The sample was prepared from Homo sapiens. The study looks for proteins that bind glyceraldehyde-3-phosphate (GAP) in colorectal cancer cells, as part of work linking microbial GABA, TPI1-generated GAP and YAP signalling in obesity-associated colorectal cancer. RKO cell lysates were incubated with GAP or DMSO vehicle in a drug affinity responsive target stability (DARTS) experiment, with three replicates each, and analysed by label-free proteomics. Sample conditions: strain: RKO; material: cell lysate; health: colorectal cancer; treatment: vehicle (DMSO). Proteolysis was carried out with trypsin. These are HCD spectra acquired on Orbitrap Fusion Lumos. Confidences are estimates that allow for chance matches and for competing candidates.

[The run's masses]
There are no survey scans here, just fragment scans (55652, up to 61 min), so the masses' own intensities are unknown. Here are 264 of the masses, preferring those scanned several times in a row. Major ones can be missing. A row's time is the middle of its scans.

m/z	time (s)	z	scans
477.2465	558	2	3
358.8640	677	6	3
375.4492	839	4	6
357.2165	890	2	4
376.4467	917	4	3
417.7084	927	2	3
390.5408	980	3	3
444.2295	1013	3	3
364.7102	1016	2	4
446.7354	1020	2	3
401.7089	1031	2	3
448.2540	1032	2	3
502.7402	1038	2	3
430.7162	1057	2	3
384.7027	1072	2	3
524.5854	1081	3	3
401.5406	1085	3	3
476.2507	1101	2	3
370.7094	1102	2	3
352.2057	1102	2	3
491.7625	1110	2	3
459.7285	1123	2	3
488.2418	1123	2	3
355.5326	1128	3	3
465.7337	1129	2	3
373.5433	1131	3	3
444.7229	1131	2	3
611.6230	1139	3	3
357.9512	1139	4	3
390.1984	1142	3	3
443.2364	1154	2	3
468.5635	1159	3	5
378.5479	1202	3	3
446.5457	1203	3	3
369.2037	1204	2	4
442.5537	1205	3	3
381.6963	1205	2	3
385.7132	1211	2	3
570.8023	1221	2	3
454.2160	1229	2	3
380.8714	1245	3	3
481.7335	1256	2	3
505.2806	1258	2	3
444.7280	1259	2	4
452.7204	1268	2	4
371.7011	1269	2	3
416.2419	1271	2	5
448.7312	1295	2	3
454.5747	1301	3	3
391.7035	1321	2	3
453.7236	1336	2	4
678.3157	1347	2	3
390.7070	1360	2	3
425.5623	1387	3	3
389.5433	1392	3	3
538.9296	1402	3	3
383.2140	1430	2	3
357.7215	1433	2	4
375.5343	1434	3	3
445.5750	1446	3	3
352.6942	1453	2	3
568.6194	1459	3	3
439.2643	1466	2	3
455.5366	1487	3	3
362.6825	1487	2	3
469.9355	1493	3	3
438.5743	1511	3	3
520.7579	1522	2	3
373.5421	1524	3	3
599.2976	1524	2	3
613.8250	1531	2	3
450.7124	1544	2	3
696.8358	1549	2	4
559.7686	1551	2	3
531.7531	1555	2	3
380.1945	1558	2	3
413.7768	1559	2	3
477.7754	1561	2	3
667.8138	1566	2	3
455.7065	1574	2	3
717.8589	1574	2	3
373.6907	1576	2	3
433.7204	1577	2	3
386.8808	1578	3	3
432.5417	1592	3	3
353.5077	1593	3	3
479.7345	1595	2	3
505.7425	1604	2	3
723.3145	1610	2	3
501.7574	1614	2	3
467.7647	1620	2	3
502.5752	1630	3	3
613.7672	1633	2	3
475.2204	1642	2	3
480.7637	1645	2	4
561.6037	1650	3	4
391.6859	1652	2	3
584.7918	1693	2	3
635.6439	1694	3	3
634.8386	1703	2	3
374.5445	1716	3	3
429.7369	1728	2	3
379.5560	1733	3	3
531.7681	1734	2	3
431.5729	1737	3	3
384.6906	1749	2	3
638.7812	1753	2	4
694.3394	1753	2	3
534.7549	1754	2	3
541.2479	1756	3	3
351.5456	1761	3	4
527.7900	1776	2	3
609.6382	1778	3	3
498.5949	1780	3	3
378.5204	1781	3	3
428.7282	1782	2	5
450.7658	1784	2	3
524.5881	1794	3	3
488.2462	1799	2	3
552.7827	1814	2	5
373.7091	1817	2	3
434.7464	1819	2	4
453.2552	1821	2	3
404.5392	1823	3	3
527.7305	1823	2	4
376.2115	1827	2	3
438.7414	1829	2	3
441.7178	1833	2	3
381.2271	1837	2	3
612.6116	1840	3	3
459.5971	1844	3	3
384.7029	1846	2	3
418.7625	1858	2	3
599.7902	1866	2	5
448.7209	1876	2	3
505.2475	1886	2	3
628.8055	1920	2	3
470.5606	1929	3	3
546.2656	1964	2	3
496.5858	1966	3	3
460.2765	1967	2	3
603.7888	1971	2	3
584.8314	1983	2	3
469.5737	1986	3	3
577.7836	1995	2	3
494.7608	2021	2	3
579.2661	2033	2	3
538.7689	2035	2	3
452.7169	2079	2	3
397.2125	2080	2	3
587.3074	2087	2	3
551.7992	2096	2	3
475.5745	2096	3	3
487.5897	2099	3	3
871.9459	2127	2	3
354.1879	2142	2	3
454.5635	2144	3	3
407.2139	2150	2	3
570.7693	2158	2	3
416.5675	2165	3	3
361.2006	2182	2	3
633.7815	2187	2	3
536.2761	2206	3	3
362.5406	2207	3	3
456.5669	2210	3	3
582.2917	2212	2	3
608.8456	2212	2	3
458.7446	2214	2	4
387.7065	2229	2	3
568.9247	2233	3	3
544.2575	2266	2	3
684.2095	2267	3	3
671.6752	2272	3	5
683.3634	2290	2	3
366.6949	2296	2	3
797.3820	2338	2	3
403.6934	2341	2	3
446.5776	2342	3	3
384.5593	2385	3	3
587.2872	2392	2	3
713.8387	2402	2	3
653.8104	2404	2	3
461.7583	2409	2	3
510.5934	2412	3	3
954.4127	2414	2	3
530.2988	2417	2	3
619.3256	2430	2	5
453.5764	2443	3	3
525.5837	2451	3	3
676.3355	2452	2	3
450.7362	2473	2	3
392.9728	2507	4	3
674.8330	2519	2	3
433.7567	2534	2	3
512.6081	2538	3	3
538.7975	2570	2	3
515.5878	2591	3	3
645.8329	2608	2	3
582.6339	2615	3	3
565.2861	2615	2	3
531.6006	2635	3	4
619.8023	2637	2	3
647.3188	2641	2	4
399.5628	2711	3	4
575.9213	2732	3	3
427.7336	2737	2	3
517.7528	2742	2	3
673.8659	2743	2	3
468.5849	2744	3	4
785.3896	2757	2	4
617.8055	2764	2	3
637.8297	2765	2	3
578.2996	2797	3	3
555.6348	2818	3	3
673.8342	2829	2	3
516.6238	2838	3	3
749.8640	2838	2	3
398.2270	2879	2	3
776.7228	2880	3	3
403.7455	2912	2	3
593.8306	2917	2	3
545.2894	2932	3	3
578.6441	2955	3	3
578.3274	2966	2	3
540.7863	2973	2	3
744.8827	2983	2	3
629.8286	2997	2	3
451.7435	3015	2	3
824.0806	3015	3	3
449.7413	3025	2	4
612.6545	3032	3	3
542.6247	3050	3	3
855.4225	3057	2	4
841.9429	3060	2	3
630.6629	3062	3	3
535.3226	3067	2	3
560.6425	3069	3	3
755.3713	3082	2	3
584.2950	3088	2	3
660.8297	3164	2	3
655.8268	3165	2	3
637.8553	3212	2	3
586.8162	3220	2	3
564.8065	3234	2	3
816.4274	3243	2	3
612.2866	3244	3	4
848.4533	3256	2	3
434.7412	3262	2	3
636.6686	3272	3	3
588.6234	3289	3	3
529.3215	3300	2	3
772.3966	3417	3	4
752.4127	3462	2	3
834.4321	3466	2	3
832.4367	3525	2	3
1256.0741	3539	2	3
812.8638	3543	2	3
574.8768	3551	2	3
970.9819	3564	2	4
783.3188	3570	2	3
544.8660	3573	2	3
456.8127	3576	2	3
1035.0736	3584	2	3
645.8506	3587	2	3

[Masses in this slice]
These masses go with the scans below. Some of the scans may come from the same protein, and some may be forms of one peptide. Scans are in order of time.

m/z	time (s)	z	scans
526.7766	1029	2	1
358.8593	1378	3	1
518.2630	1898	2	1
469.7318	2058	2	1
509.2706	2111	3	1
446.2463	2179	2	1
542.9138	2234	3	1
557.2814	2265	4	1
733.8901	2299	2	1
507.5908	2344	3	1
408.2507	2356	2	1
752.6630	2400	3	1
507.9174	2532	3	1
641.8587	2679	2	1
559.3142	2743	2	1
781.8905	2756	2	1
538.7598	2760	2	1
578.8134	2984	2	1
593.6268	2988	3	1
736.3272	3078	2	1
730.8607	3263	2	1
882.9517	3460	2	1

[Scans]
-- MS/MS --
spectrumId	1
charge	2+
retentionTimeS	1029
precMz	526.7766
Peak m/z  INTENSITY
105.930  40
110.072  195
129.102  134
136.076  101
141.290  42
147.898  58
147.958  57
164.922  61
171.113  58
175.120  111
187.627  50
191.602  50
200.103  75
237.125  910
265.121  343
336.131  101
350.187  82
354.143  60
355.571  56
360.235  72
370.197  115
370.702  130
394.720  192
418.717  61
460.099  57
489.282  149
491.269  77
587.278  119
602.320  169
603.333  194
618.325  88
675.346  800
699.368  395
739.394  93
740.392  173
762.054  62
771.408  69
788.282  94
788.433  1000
Shortlist:
1. TYLGEEGKR [firm]
Matched peaks: y1 +R (175.12), y3 +GK (360.24), y4 +E (489.28), y5 +E (618.33), y6 +G (675.35), y7 +L (788.43), y7++ (394.72), b2 +TY (265.12), y7-NH3 (771.41), a2 (237.13), LG internal (171.11), immonium Y (136.08)

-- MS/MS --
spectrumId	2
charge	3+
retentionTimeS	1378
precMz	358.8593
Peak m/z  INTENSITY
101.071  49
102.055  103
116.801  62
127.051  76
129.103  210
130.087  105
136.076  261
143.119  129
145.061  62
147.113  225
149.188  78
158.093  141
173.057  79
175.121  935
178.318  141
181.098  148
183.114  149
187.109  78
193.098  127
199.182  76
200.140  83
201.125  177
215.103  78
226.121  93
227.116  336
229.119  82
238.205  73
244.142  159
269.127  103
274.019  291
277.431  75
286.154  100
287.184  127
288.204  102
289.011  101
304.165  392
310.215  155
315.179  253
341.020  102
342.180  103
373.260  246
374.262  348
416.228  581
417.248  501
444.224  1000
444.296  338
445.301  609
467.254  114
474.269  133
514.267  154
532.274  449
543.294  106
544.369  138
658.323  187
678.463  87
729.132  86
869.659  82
Shortlist:
1. SRAEVDLER [firm]
Matched peaks: y1 +R (175.12), y2 +E (304.17), y3 +L (417.25), y4 +D (532.27), b2 +SR (244.14), b3 +A (315.18), b3++ (158.09), b4 +E (444.22), b5 +V (543.29), b6 +D (658.32), y2-H2O (286.15), y4-H2O (514.27), b2-NH3 (227.12), a3 (287.18), a4 (416.23), VD-CO internal (187.11), EV-CO internal (201.13), VD internal (215.10), EV internal (229.12), immonium E (102.06)

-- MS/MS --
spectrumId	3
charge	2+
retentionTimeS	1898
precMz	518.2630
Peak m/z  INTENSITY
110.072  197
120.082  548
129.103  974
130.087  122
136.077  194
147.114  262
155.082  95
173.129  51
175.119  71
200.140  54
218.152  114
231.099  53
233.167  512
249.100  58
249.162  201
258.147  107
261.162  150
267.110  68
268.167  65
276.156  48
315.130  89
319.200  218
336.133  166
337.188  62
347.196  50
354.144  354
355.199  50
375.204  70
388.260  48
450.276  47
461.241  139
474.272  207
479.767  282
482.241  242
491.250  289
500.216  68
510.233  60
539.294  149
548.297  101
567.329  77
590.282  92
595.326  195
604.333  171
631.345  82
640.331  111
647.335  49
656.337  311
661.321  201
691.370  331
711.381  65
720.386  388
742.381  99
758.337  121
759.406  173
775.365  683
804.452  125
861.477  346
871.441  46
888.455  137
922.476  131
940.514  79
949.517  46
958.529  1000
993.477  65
Shortlist:
1. FLNAENAQ(deam)K [firm]
Matched peaks: y1 +K (147.11), y2 +Q(deam) (276.16), y3 +A (347.20), y4 +N (461.24), y5 +E (590.28), y6 +A (661.32), y7 +N (775.37), y8 +L (888.46), b2 +FL (261.16), b3 +N (375.20), y1-H2O (129.10), y1-NH3 (130.09), y2-H2O (258.15), y7-NH3 (758.34), a2 (233.17), NAE internal (315.13), immonium F (120.08)

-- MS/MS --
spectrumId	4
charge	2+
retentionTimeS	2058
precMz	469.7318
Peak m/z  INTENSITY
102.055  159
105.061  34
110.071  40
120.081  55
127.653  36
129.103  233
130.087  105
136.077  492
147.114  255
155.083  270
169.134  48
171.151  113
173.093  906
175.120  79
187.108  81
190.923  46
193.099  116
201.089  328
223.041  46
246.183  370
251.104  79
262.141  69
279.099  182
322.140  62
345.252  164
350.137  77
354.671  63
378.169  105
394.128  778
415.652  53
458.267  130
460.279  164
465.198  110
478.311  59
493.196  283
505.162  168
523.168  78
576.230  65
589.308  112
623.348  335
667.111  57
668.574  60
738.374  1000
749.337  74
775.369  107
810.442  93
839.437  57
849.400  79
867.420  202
Shortlist:
1. AEDYDVVK [firm]
Matched peaks: y1 +K (147.11), y2 +V (246.18), y3 +V (345.25), y4 +D (460.28), y5 +Y (623.35), y6 +D (738.37), y7 +E (867.42), b2 +AE (201.09), y1-H2O (129.10), y1-NH3 (130.09), y7-H2O (849.40), a2 (173.09), DY-CO internal (251.10), DY internal (279.10), YDV internal (378.17), DYD internal (394.13), DYDV internal (493.20), immonium E (102.06), immonium Y (136.08)

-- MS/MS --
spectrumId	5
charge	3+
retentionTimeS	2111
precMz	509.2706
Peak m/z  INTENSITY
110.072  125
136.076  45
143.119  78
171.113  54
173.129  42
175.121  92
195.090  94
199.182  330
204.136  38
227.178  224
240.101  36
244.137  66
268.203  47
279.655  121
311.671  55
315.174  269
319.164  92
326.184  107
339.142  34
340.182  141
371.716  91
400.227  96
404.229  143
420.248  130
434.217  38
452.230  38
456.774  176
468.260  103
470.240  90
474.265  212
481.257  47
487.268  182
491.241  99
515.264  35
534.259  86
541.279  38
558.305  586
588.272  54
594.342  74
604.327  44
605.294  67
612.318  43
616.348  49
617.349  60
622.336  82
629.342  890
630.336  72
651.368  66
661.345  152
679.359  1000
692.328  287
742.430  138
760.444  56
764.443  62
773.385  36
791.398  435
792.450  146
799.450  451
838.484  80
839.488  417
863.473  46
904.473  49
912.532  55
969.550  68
Shortlist:
1. HGGSLGLGLAAM(cam)GTAR [fair]
Matched peaks: y1 +R (175.12), y4 +GTA (404.23), y9 (904.47), y12++ +LGL (594.34), b2 +HG (195.09), b4 +GS (339.14), b5 +L (452.23), b7 +GL (622.34), b7++ (311.67), b8 +G (679.36), b8++ (340.18), b9 +L (792.45), b10 +A (863.47), y13-NH3++ (629.34), b5-H2O (434.22), b6-H2O (491.24), b7-H2O (604.33), b8-H2O (661.35), a8 (651.37), a9 (764.44), immonium H (110.07)

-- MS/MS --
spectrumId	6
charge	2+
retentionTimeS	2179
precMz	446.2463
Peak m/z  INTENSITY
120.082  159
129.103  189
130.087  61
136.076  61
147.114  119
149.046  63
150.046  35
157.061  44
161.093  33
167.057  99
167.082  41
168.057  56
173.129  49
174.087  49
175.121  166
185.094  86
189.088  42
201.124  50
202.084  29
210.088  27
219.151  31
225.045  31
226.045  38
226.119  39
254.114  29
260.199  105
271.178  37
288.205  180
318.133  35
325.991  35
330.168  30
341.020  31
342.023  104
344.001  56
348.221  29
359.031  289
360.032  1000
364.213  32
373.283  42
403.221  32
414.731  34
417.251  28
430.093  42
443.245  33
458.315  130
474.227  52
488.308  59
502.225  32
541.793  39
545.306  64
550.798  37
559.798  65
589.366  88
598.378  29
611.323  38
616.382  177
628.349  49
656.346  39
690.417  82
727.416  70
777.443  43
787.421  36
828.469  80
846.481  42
Shortlist:
1. NSTTDILK [good]
Matched peaks: y1 +K (147.11), y2 +L (260.20), y3 +I (373.28), y4 +D (488.31), y5 +T (589.37), y6 +T (690.42), y7 +S (777.44), b2 +NS (202.08), y1-H2O (129.10), y1-NH3 (130.09), a2 (174.09)

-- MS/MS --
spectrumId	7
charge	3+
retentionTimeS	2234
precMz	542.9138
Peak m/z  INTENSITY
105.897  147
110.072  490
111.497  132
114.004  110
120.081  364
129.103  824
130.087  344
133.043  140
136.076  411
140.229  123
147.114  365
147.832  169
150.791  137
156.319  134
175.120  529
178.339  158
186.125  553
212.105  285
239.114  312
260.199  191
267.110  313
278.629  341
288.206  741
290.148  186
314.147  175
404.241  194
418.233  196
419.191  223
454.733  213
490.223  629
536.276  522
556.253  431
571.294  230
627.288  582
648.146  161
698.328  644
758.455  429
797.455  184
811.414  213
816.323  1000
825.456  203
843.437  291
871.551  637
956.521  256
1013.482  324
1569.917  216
Shortlist:
1. HEAFESDLAAHQ(deam)DR [firm]
Matched peaks: y1 +R (175.12), y2 +D (290.15), y3 +Q(deam) (419.19), y4 +H (556.25), y4++ (278.63), y5 +A (627.29), y5++ (314.15), y6 +A (698.33), y7 +L (811.41), y9 +SD (1013.48), b2 +HE (267.11), b7 (816.32), a2 (239.11), immonium H (110.07), immonium F (120.08)

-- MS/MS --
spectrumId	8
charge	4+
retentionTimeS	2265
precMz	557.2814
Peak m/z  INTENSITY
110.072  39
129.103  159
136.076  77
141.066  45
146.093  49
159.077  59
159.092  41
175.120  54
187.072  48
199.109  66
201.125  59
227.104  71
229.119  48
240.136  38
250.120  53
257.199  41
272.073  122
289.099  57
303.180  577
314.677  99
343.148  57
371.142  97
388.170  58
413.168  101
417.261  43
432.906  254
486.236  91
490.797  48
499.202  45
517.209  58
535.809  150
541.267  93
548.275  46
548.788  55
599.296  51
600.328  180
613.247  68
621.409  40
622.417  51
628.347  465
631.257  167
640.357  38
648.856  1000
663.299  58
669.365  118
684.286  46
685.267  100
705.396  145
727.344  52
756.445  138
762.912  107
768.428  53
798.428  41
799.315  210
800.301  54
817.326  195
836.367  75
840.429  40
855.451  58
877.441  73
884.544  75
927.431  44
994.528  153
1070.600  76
Shortlist:
1. QC(cam)VENADLPEGEKKPIDQR [firm]
Matched peaks: y1 +R (175.12), y2 +Q (303.18), y5 +PID (628.35), y5++ (314.68), y6 +K (756.45), y7 +K (884.54), y9 +GE (1070.60), y9++ (535.81), y10++ +E (600.33), y11++ +P (648.86), y11+++ (432.91), y12++ +L (705.40), y13++ +D (762.91), y14++ +A (798.43), y15++ +N (855.45), b2 +QC(cam) (289.10), b3 +V (388.17), b4 +E (517.21), b5 +N (631.26), b7 +AD (817.33), b2-NH3 (272.07), b3-NH3 (371.14), b4-H2O (499.20), b5-H2O (613.25), b6-H2O (684.29), b6-NH3 (685.27), b7-H2O (799.32), b7-NH3 (800.30), AD-CO internal (159.08), AD internal (187.07), PE-CO internal (199.11), VE-CO internal (201.13), PE internal (227.10), VE internal (229.12), KK internal (257.20), PEGE internal (413.17), PEGEK internal (541.27), PEGEKK internal (669.37)

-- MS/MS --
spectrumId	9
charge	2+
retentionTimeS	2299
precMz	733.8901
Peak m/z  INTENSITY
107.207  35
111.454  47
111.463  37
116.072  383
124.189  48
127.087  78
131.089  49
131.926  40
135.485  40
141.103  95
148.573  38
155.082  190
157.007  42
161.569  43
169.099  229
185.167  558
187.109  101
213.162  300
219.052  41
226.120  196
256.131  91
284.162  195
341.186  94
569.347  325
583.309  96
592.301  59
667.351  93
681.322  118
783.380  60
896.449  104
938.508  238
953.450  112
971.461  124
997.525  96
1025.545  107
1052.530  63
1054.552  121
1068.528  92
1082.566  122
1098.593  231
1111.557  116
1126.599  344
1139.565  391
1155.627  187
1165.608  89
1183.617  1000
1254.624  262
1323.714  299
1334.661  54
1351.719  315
Shortlist:
1. IVAERPGTNSTGPAP [firm]
Matched peaks: y1 +P (116.07), y2 +A (187.11), y3 +P (284.16), y4 +G (341.19), y11 (1054.55), y13 +AE (1254.62), b2 +IV (213.16), b5 +AER (569.35), b9 (938.51), b10 +S (1025.55), b11 +T (1126.60), b12 +G (1183.62), b12++ (592.30), b14 +PA (1351.72), y2-H2O (169.10), y9-H2O (783.38), b12-H2O (1165.61), b12-H2O++ (583.31), b14-NH3 (1334.66), b14-H2O++ (667.35), a2 (185.17), a11 (1098.59), a12 (1155.63), a14 (1323.71), PG-CO internal (127.09), PG internal (155.08), GPA internal (226.12), PGT internal (256.13)

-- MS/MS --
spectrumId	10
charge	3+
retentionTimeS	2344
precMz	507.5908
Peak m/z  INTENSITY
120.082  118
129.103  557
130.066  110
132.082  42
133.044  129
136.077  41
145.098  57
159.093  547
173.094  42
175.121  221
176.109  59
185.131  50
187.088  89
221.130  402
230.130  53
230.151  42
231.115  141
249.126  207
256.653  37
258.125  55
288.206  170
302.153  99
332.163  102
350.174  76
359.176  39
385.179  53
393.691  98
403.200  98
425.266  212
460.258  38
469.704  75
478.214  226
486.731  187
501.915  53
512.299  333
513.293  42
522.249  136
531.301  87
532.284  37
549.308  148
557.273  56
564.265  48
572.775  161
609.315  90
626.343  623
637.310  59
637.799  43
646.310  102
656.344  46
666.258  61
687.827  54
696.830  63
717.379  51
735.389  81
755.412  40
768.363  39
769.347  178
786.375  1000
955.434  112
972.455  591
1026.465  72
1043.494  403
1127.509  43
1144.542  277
Shortlist:
1. KTFTAWC(cam)NSHLR [firm]
Matched peaks: y1 +R (175.12), y2 +L (288.21), y3 +H (425.27), y4 +S (512.30), y4++ (256.65), y5 +N (626.34), y6 +C(cam) (786.38), y6++ (393.69), y7 +W (972.46), y7++ (486.73), y8 +A (1043.49), y8++ (522.25), y9 +T (1144.54), y9++ (572.78), y10++ +F (646.31), y11++ +T (696.83), b2 +KT (230.15), b5 +FTA (549.31), b6 +W (735.39), y5-NH3 (609.32), y6-H2O (768.36), y6-NH3 (769.35), y6-NH3++ (385.18), y7-NH3 (955.43), y7-NH3++ (478.21), y8-NH3 (1026.47), y9-NH3 (1127.51), y9-NH3++ (564.27), y10-H2O++ (637.31), y10-NH3++ (637.80), y11-H2O++ (687.83), b4-H2O (460.26), b5-H2O (531.30), b5-NH3 (532.28), b6-H2O (717.38), precursor-NH3+++ (501.92), TA-CO internal (145.10), TA internal (173.09), TF-CO internal (221.13), AW-CO internal (230.13), TF-H2O internal (231.12), TF internal (249.13), AW internal (258.13), TFT-H2O internal (332.16), TFT internal (350.17), TAW internal (359.18), immonium F (120.08), immonium C(cam) (133.04), immonium W (159.09)

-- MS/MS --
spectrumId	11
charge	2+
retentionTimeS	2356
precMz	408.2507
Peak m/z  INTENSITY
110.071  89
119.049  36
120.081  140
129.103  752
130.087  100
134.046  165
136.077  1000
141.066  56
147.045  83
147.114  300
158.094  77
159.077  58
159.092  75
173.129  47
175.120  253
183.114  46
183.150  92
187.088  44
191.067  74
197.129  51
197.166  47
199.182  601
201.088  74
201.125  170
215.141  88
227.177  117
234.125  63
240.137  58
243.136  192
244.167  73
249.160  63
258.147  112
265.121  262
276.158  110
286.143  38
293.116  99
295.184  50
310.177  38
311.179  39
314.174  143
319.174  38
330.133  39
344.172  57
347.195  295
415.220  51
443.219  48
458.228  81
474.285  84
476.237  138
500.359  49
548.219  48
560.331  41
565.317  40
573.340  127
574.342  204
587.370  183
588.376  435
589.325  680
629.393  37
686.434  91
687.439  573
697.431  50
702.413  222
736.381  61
Shortlist:
1. LLLEAEK [good]
Matched peaks: y1 +K (147.11), y2 +E (276.16), y3 +A (347.20), y4 +E (476.24), y5 +L (589.33), y6 +L (702.41), b2 +LL (227.18), y1-H2O (129.10), y1-NH3 (130.09), y2-H2O (258.15), y4-H2O (458.23), a2 (199.18), LEA internal (314.17), EAE internal (330.13), LEAE internal (443.22)

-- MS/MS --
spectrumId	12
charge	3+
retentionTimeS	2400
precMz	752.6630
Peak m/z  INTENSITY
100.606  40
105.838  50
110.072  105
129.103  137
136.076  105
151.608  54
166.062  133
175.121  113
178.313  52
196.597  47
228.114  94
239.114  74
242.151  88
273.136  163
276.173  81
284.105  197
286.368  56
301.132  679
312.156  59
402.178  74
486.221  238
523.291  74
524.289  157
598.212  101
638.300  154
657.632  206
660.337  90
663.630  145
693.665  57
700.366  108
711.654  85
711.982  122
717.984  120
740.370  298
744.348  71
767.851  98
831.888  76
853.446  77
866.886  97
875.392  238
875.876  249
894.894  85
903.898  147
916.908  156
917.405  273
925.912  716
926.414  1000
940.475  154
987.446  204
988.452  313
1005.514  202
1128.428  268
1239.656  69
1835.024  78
Shortlist: unassigned

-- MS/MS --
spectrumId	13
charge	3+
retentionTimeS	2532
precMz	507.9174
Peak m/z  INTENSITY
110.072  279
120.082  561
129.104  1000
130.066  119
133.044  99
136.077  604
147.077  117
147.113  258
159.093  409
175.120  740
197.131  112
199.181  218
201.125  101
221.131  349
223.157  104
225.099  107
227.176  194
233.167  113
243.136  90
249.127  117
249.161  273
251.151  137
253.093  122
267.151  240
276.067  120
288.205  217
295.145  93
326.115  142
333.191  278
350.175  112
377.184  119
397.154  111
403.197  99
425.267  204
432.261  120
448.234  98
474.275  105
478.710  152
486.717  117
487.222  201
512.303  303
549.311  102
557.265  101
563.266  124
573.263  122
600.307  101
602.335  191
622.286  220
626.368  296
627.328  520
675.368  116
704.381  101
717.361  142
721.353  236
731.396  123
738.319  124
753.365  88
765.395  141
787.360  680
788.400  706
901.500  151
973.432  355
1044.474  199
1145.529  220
Compared with scan 10, the neutral mass is about 0.98 Da heavier. Shared peaks include scan 10's b5, y1, y2, y3 and y4. Shifted by that mass, divided by the ion's charge: that scan's y5 to 627.33, y6 to 787.36, y7 to 973.43, y7++ to 487.22, y8 to 1044.47.
Shortlist:
1. KTFTAWC(cam)N(deam)SHLR [firm]
Matched peaks: y1 +R (175.12), y2 +L (288.21), y3 +H (425.27), y4 +S (512.30), y5 +N(deam) (627.33), y6 +C(cam) (787.36), y7 +W (973.43), y7++ (487.22), y8 +A (1044.47), y9 +T (1145.53), y9++ (573.26), b5 (549.31), y7-NH3++ (478.71), TFT internal (350.18), immonium H (110.07), immonium F (120.08), immonium C(cam) (133.04), immonium W (159.09)

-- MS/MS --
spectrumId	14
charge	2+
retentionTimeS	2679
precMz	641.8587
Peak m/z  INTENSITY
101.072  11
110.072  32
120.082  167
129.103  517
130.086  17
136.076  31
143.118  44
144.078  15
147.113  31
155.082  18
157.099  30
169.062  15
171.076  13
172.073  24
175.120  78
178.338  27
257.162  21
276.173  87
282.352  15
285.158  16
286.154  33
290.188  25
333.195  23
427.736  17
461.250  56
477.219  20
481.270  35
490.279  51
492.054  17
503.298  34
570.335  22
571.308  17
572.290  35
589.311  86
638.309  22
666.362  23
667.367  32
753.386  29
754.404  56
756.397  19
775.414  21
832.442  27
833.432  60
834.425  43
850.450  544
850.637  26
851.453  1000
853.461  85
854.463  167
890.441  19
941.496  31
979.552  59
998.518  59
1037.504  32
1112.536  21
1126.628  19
Shortlist:
1. VGFKPSYGAISR at M+1 [good]
Matched peaks: y1 +R (175.12), y5 (503.30), y6 +Y (666.36), y8 +PS (850.45), b2 +VG (157.10), y8-H2O (832.44), b3-H2O (286.15), b9-NH3 (890.44), a2 (129.10), a3 (276.17), GFK internal (333.20), immonium F (120.08), immonium Y (136.08), y6 isotope (667.37), y8 isotope (851.45)

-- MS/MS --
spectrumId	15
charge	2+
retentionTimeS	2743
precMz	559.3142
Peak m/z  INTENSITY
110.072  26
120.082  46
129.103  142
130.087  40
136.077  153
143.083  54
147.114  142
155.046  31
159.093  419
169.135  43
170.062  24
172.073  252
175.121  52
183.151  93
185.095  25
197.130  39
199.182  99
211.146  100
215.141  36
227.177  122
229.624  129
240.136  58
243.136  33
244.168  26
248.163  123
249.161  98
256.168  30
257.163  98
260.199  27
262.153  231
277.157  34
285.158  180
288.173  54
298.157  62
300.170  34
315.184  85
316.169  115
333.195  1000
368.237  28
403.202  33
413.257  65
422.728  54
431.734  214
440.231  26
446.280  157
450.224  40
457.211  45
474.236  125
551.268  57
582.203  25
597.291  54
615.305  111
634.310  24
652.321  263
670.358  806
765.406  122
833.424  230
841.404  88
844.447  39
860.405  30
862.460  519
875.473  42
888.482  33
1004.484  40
Shortlist:
1. AALPLTTSDTK [firm]
Matched peaks: y1 +K (147.11), y2 +T (248.16), y4 +SD (450.22), y5 +T (551.27), y6 +T (652.32), y7 +L (765.41), y8 +P (862.46), y8++ (431.73), b2 +AA (143.08), b3 +L (256.17), y1-H2O (129.10), y1-NH3 (130.09), y6-H2O (634.31), y8-H2O (844.45), y8-H2O++ (422.73), PLTTSD internal (615.31)

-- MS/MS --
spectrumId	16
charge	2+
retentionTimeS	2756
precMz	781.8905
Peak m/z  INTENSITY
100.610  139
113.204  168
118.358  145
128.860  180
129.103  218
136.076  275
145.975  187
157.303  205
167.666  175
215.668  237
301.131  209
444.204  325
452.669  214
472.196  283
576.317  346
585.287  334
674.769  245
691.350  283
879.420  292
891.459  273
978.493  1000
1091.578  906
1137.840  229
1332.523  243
Shortlist:
1. GGYGHISSIDINSSR [good]
Matched peaks: y5 (576.32), y6 +D (691.35), y8 +SI (891.46), y9 +S (978.49), y10 +I (1091.58), b5 (472.20), b6 +I (585.29), a5 (444.20), immonium Y (136.08)

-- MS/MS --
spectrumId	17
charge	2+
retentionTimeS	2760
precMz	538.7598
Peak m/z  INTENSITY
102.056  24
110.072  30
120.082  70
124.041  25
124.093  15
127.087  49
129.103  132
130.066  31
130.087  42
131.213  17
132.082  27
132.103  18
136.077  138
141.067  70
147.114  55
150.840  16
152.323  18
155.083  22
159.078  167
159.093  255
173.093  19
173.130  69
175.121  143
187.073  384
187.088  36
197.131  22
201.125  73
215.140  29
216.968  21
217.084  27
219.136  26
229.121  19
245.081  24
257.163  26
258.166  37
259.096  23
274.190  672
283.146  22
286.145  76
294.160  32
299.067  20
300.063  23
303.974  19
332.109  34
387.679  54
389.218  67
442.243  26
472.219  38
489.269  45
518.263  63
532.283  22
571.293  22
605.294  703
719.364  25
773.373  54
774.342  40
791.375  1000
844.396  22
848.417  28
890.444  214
Shortlist:
1. GEVWSEDVR [firm]
Matched peaks: y1 +R (175.12), y2 +V (274.19), y3 +D (389.22), y4 +E (518.26), y5 +S (605.29), y6 +W (791.38), y7 +V (890.44), b2 +GE (187.07), b3 +V (286.15), b4 +W (472.22), y2-NH3 (257.16), y6-NH3 (774.34), y6-NH3++ (387.68), a2 (159.08), EV-CO internal (201.13), SE internal (217.08), EV internal (229.12), ED internal (245.08), SED internal (332.11), immonium E (102.06), immonium W (159.09)

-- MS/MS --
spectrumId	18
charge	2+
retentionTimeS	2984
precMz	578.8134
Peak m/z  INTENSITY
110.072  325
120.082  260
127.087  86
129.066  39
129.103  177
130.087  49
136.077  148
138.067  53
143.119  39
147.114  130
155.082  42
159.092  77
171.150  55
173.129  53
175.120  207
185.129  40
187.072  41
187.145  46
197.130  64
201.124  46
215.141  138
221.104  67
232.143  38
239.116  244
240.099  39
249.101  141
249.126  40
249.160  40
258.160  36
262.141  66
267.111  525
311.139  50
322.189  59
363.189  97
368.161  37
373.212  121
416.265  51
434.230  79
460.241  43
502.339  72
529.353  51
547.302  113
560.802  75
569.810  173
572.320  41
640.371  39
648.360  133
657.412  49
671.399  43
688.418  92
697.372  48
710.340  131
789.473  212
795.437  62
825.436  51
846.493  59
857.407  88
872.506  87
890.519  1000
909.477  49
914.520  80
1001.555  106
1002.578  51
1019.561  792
Shortlist:
1. HETTWTILR [firm]
Matched peaks: y1 +R (175.12), y4 +TIL (502.34), y5 +W (688.42), y6 +T (789.47), y7 +T (890.52), y8 +E (1019.56), b2 +HE (267.11), b3 +T (368.16), y5-NH3 (671.40), y7-H2O (872.51), y8-H2O (1001.56), b2-H2O (249.10), a2 (239.12), precursor-H2O++ (569.81), TI-CO internal (187.15), TI-H2O internal (197.13), TI internal (215.14), immonium H (110.07), immonium W (159.09)

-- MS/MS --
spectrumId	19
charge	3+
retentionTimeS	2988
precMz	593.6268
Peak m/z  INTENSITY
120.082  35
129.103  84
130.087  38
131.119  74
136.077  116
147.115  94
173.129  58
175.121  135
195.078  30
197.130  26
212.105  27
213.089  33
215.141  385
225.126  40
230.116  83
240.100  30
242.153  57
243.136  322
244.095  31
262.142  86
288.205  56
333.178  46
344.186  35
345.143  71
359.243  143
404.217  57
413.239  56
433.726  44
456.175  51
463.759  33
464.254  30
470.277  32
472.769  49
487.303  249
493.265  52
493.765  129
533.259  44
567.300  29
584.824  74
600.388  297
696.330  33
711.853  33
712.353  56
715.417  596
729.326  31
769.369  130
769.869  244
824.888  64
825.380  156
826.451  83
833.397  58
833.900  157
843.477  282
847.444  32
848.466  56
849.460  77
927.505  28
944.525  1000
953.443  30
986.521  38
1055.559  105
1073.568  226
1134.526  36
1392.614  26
Shortlist:
1. LQDNVREDLYEAADK [good]
Matched peaks: y1 +K (147.12), y2 +D (262.14), y3 +A (333.18), y4 +A (404.22), y5 +E (533.26), y6 +Y (696.33), y12++ (711.85), y13++ +D (769.37), y14++ +Q (833.40), b2 +LQ (242.15), y1-H2O (129.10), y1-NH3 (130.09), y14-NH3++ (824.89), b2-NH3 (225.13), b8-NH3 (953.44), immonium Y (136.08), y12++ isotope (712.35)
Probably co-isolated: IETQDIQALR, charge 2, m/z 593.83; its peaks: y1 (175.12), b2 (243.14), y2 (288.21), b3 (344.19), y3 (359.24), y4 (487.30), y5 (600.39), y6 (715.42), y7 (843.48), y8 (944.53), y9 (1073.57)

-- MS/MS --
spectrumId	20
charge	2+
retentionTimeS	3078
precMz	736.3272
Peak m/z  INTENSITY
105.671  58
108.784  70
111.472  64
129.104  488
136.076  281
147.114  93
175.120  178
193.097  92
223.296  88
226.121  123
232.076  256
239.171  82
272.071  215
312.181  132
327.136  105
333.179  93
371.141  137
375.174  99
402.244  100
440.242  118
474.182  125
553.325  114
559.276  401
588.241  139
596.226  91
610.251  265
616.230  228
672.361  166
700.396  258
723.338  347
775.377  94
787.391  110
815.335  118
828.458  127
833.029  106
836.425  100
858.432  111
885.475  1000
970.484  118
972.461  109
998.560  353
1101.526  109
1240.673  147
Shortlist:
1. (pyro)-QC(cam)VENADLPEGEK [firm]
Matched peaks: y1 +K (147.11), y3 +GE (333.18), y5 +PE (559.28), y6 +L (672.36), y7 +D (787.39), y8 +A (858.43), y9 +N (972.46), b2 +(pyro)-QC(cam) (272.07), b3 +V (371.14), y1-H2O (129.10)

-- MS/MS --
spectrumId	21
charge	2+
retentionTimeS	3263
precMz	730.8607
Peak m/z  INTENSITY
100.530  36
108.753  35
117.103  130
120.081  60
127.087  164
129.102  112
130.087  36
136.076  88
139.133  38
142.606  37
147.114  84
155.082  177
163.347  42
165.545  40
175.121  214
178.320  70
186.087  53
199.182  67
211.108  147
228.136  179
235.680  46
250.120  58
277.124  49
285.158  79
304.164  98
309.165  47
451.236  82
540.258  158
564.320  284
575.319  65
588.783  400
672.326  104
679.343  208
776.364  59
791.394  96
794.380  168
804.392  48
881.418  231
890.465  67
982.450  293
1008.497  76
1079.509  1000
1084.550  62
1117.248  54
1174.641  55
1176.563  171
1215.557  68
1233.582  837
Shortlist:
1. VQGPPTSDDIFER [firm]
Matched peaks: y1 +R (175.12), y2 +E (304.16), y3 +F (451.24), y4 +I (564.32), y5 +D (679.34), y6 +D (794.38), y7 +S (881.42), y8 +T (982.45), y9 +P (1079.51), y9++ (540.26), y10 +P (1176.56), y10++ (588.78), y11 +G (1233.58), b2 +VQ (228.14), b3 +G (285.16), y6-H2O (776.36), y12-H2O++ (672.33), b2-NH3 (211.11), GP-CO internal (127.09), GP internal (155.08), QG internal (186.09), immonium F (120.08)

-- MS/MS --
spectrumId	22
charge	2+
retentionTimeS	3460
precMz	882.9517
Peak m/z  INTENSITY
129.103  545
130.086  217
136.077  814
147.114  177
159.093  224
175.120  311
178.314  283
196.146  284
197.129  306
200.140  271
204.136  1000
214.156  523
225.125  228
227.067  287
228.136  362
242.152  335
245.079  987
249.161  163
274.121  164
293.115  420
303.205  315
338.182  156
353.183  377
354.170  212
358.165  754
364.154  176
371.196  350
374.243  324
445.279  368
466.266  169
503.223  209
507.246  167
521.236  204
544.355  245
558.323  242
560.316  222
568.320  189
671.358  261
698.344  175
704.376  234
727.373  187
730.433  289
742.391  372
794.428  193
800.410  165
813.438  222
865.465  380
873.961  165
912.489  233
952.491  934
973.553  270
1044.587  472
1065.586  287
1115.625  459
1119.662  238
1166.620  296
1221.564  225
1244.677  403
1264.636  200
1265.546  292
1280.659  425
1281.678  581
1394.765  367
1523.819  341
Shortlist:
1. EDLYEAADKWVAAVGK [firm]
Matched peaks: y1 +K (147.11), y2 +G (204.14), y3 +V (303.21), y4 +A (374.24), y5 +A (445.28), y6 +V (544.36), y7 +W (730.43), y9 +DK (973.55), y10 +A (1044.59), y11 +A (1115.63), y11++ (558.32), y12 +E (1244.68), y13++ +Y (704.38), b2 +ED (245.08), b3 +L (358.17), b4 +Y (521.24), b10 (1221.56), y1-H2O (129.10), y1-NH3 (130.09), b2-H2O (227.07), b4-H2O (503.22), precursor-H2O++ (873.96), AVG internal (228.14), VAA internal (242.15), YE internal (293.12), YEA internal (364.15), immonium Y (136.08), immonium W (159.09)

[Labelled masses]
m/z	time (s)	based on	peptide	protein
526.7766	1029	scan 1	TYLGEEGKR	NTMT1
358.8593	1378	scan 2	SRAEVDLER	GMPR
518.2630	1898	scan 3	FLNAENAQ(deam)K	RANBP1
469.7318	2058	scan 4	AEDYDVVK	ROCK2
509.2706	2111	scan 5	HGGSLGLGLAAM(cam)GTAR (uncertain)	PSMD1, if the peptide is right
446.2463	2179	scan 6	NSTTDILK	MIPEP
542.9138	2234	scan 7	HEAFESDLAAHQ(deam)DR	ACTN4 (or a close relative)
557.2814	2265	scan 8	QC(cam)VENADLPEGEKKPIDQR	PSMD1
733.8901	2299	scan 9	IVAERPGTNSTGPAP	TRIM28
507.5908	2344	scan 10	KTFTAWC(cam)NSHLR	ACTN4 (or a close relative)
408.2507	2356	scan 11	LLLEAEK	ROCK2 (or a close relative)
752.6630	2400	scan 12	no label	-
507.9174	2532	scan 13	KTFTAWC(cam)N(deam)SHLR	ACTN4 (or a close relative)
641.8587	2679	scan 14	VGFKPSYGAISR at M+1	-
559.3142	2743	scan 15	AALPLTTSDTK	HUWE1
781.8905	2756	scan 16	GGYGHISSIDINSSR	NTMT1
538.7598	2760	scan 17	GEVWSEDVR	MIPEP
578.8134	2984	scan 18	HETTWTILR	RHOT2
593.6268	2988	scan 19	LQDNVREDLYEAADK	PTGES2
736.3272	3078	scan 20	(pyro)-QC(cam)VENADLPEGEK	PSMD1
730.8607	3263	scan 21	VQGPPTSDDIFER	OAT
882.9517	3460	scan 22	EDLYEAADKWVAAVGK	PTGES2

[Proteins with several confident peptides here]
- Scans 1 and 16: 2 peptides of N-terminal Xaa-Pro-Lys N-methyltransferase 1 (NTMT1, Q9BV86). These scans cover residues 32-46 and 102-110 of its 223 residues.
- Scans 4 and 11: 2 peptides of Rho-associated protein kinase 2 (ROCK2, O75116). These scans cover residues 89-96 and 753-759 of its 1388 residues. 1 of the peptides could also come from a close relative.
- Scans 6 and 17: 2 peptides of Mitochondrial intermediate peptidase (MIPEP, Q99797). These scans cover residues 410-418 and 594-601 of its 713 residues.
- Scans 7, 10 and 13: 2 peptides of Alpha-actinin-4 (ACTN4, O43707). These scans cover residues 54-65 and 456-469 of its 911 residues. Each could also come from a close relative.
- Scans 8 and 20: 2 peptides of 26S proteasome non-ATPase regulatory subunit 1 (PSMD1, Q99460). These scans cover residues 111-129 of its 953 residues. Scan 5 may belong here too.
- Scans 19 and 22: 2 peptides of Prostaglandin E synthase 2 (PTGES2, Q9H7Z7). These scans cover residues 299-320 of its 377 residues.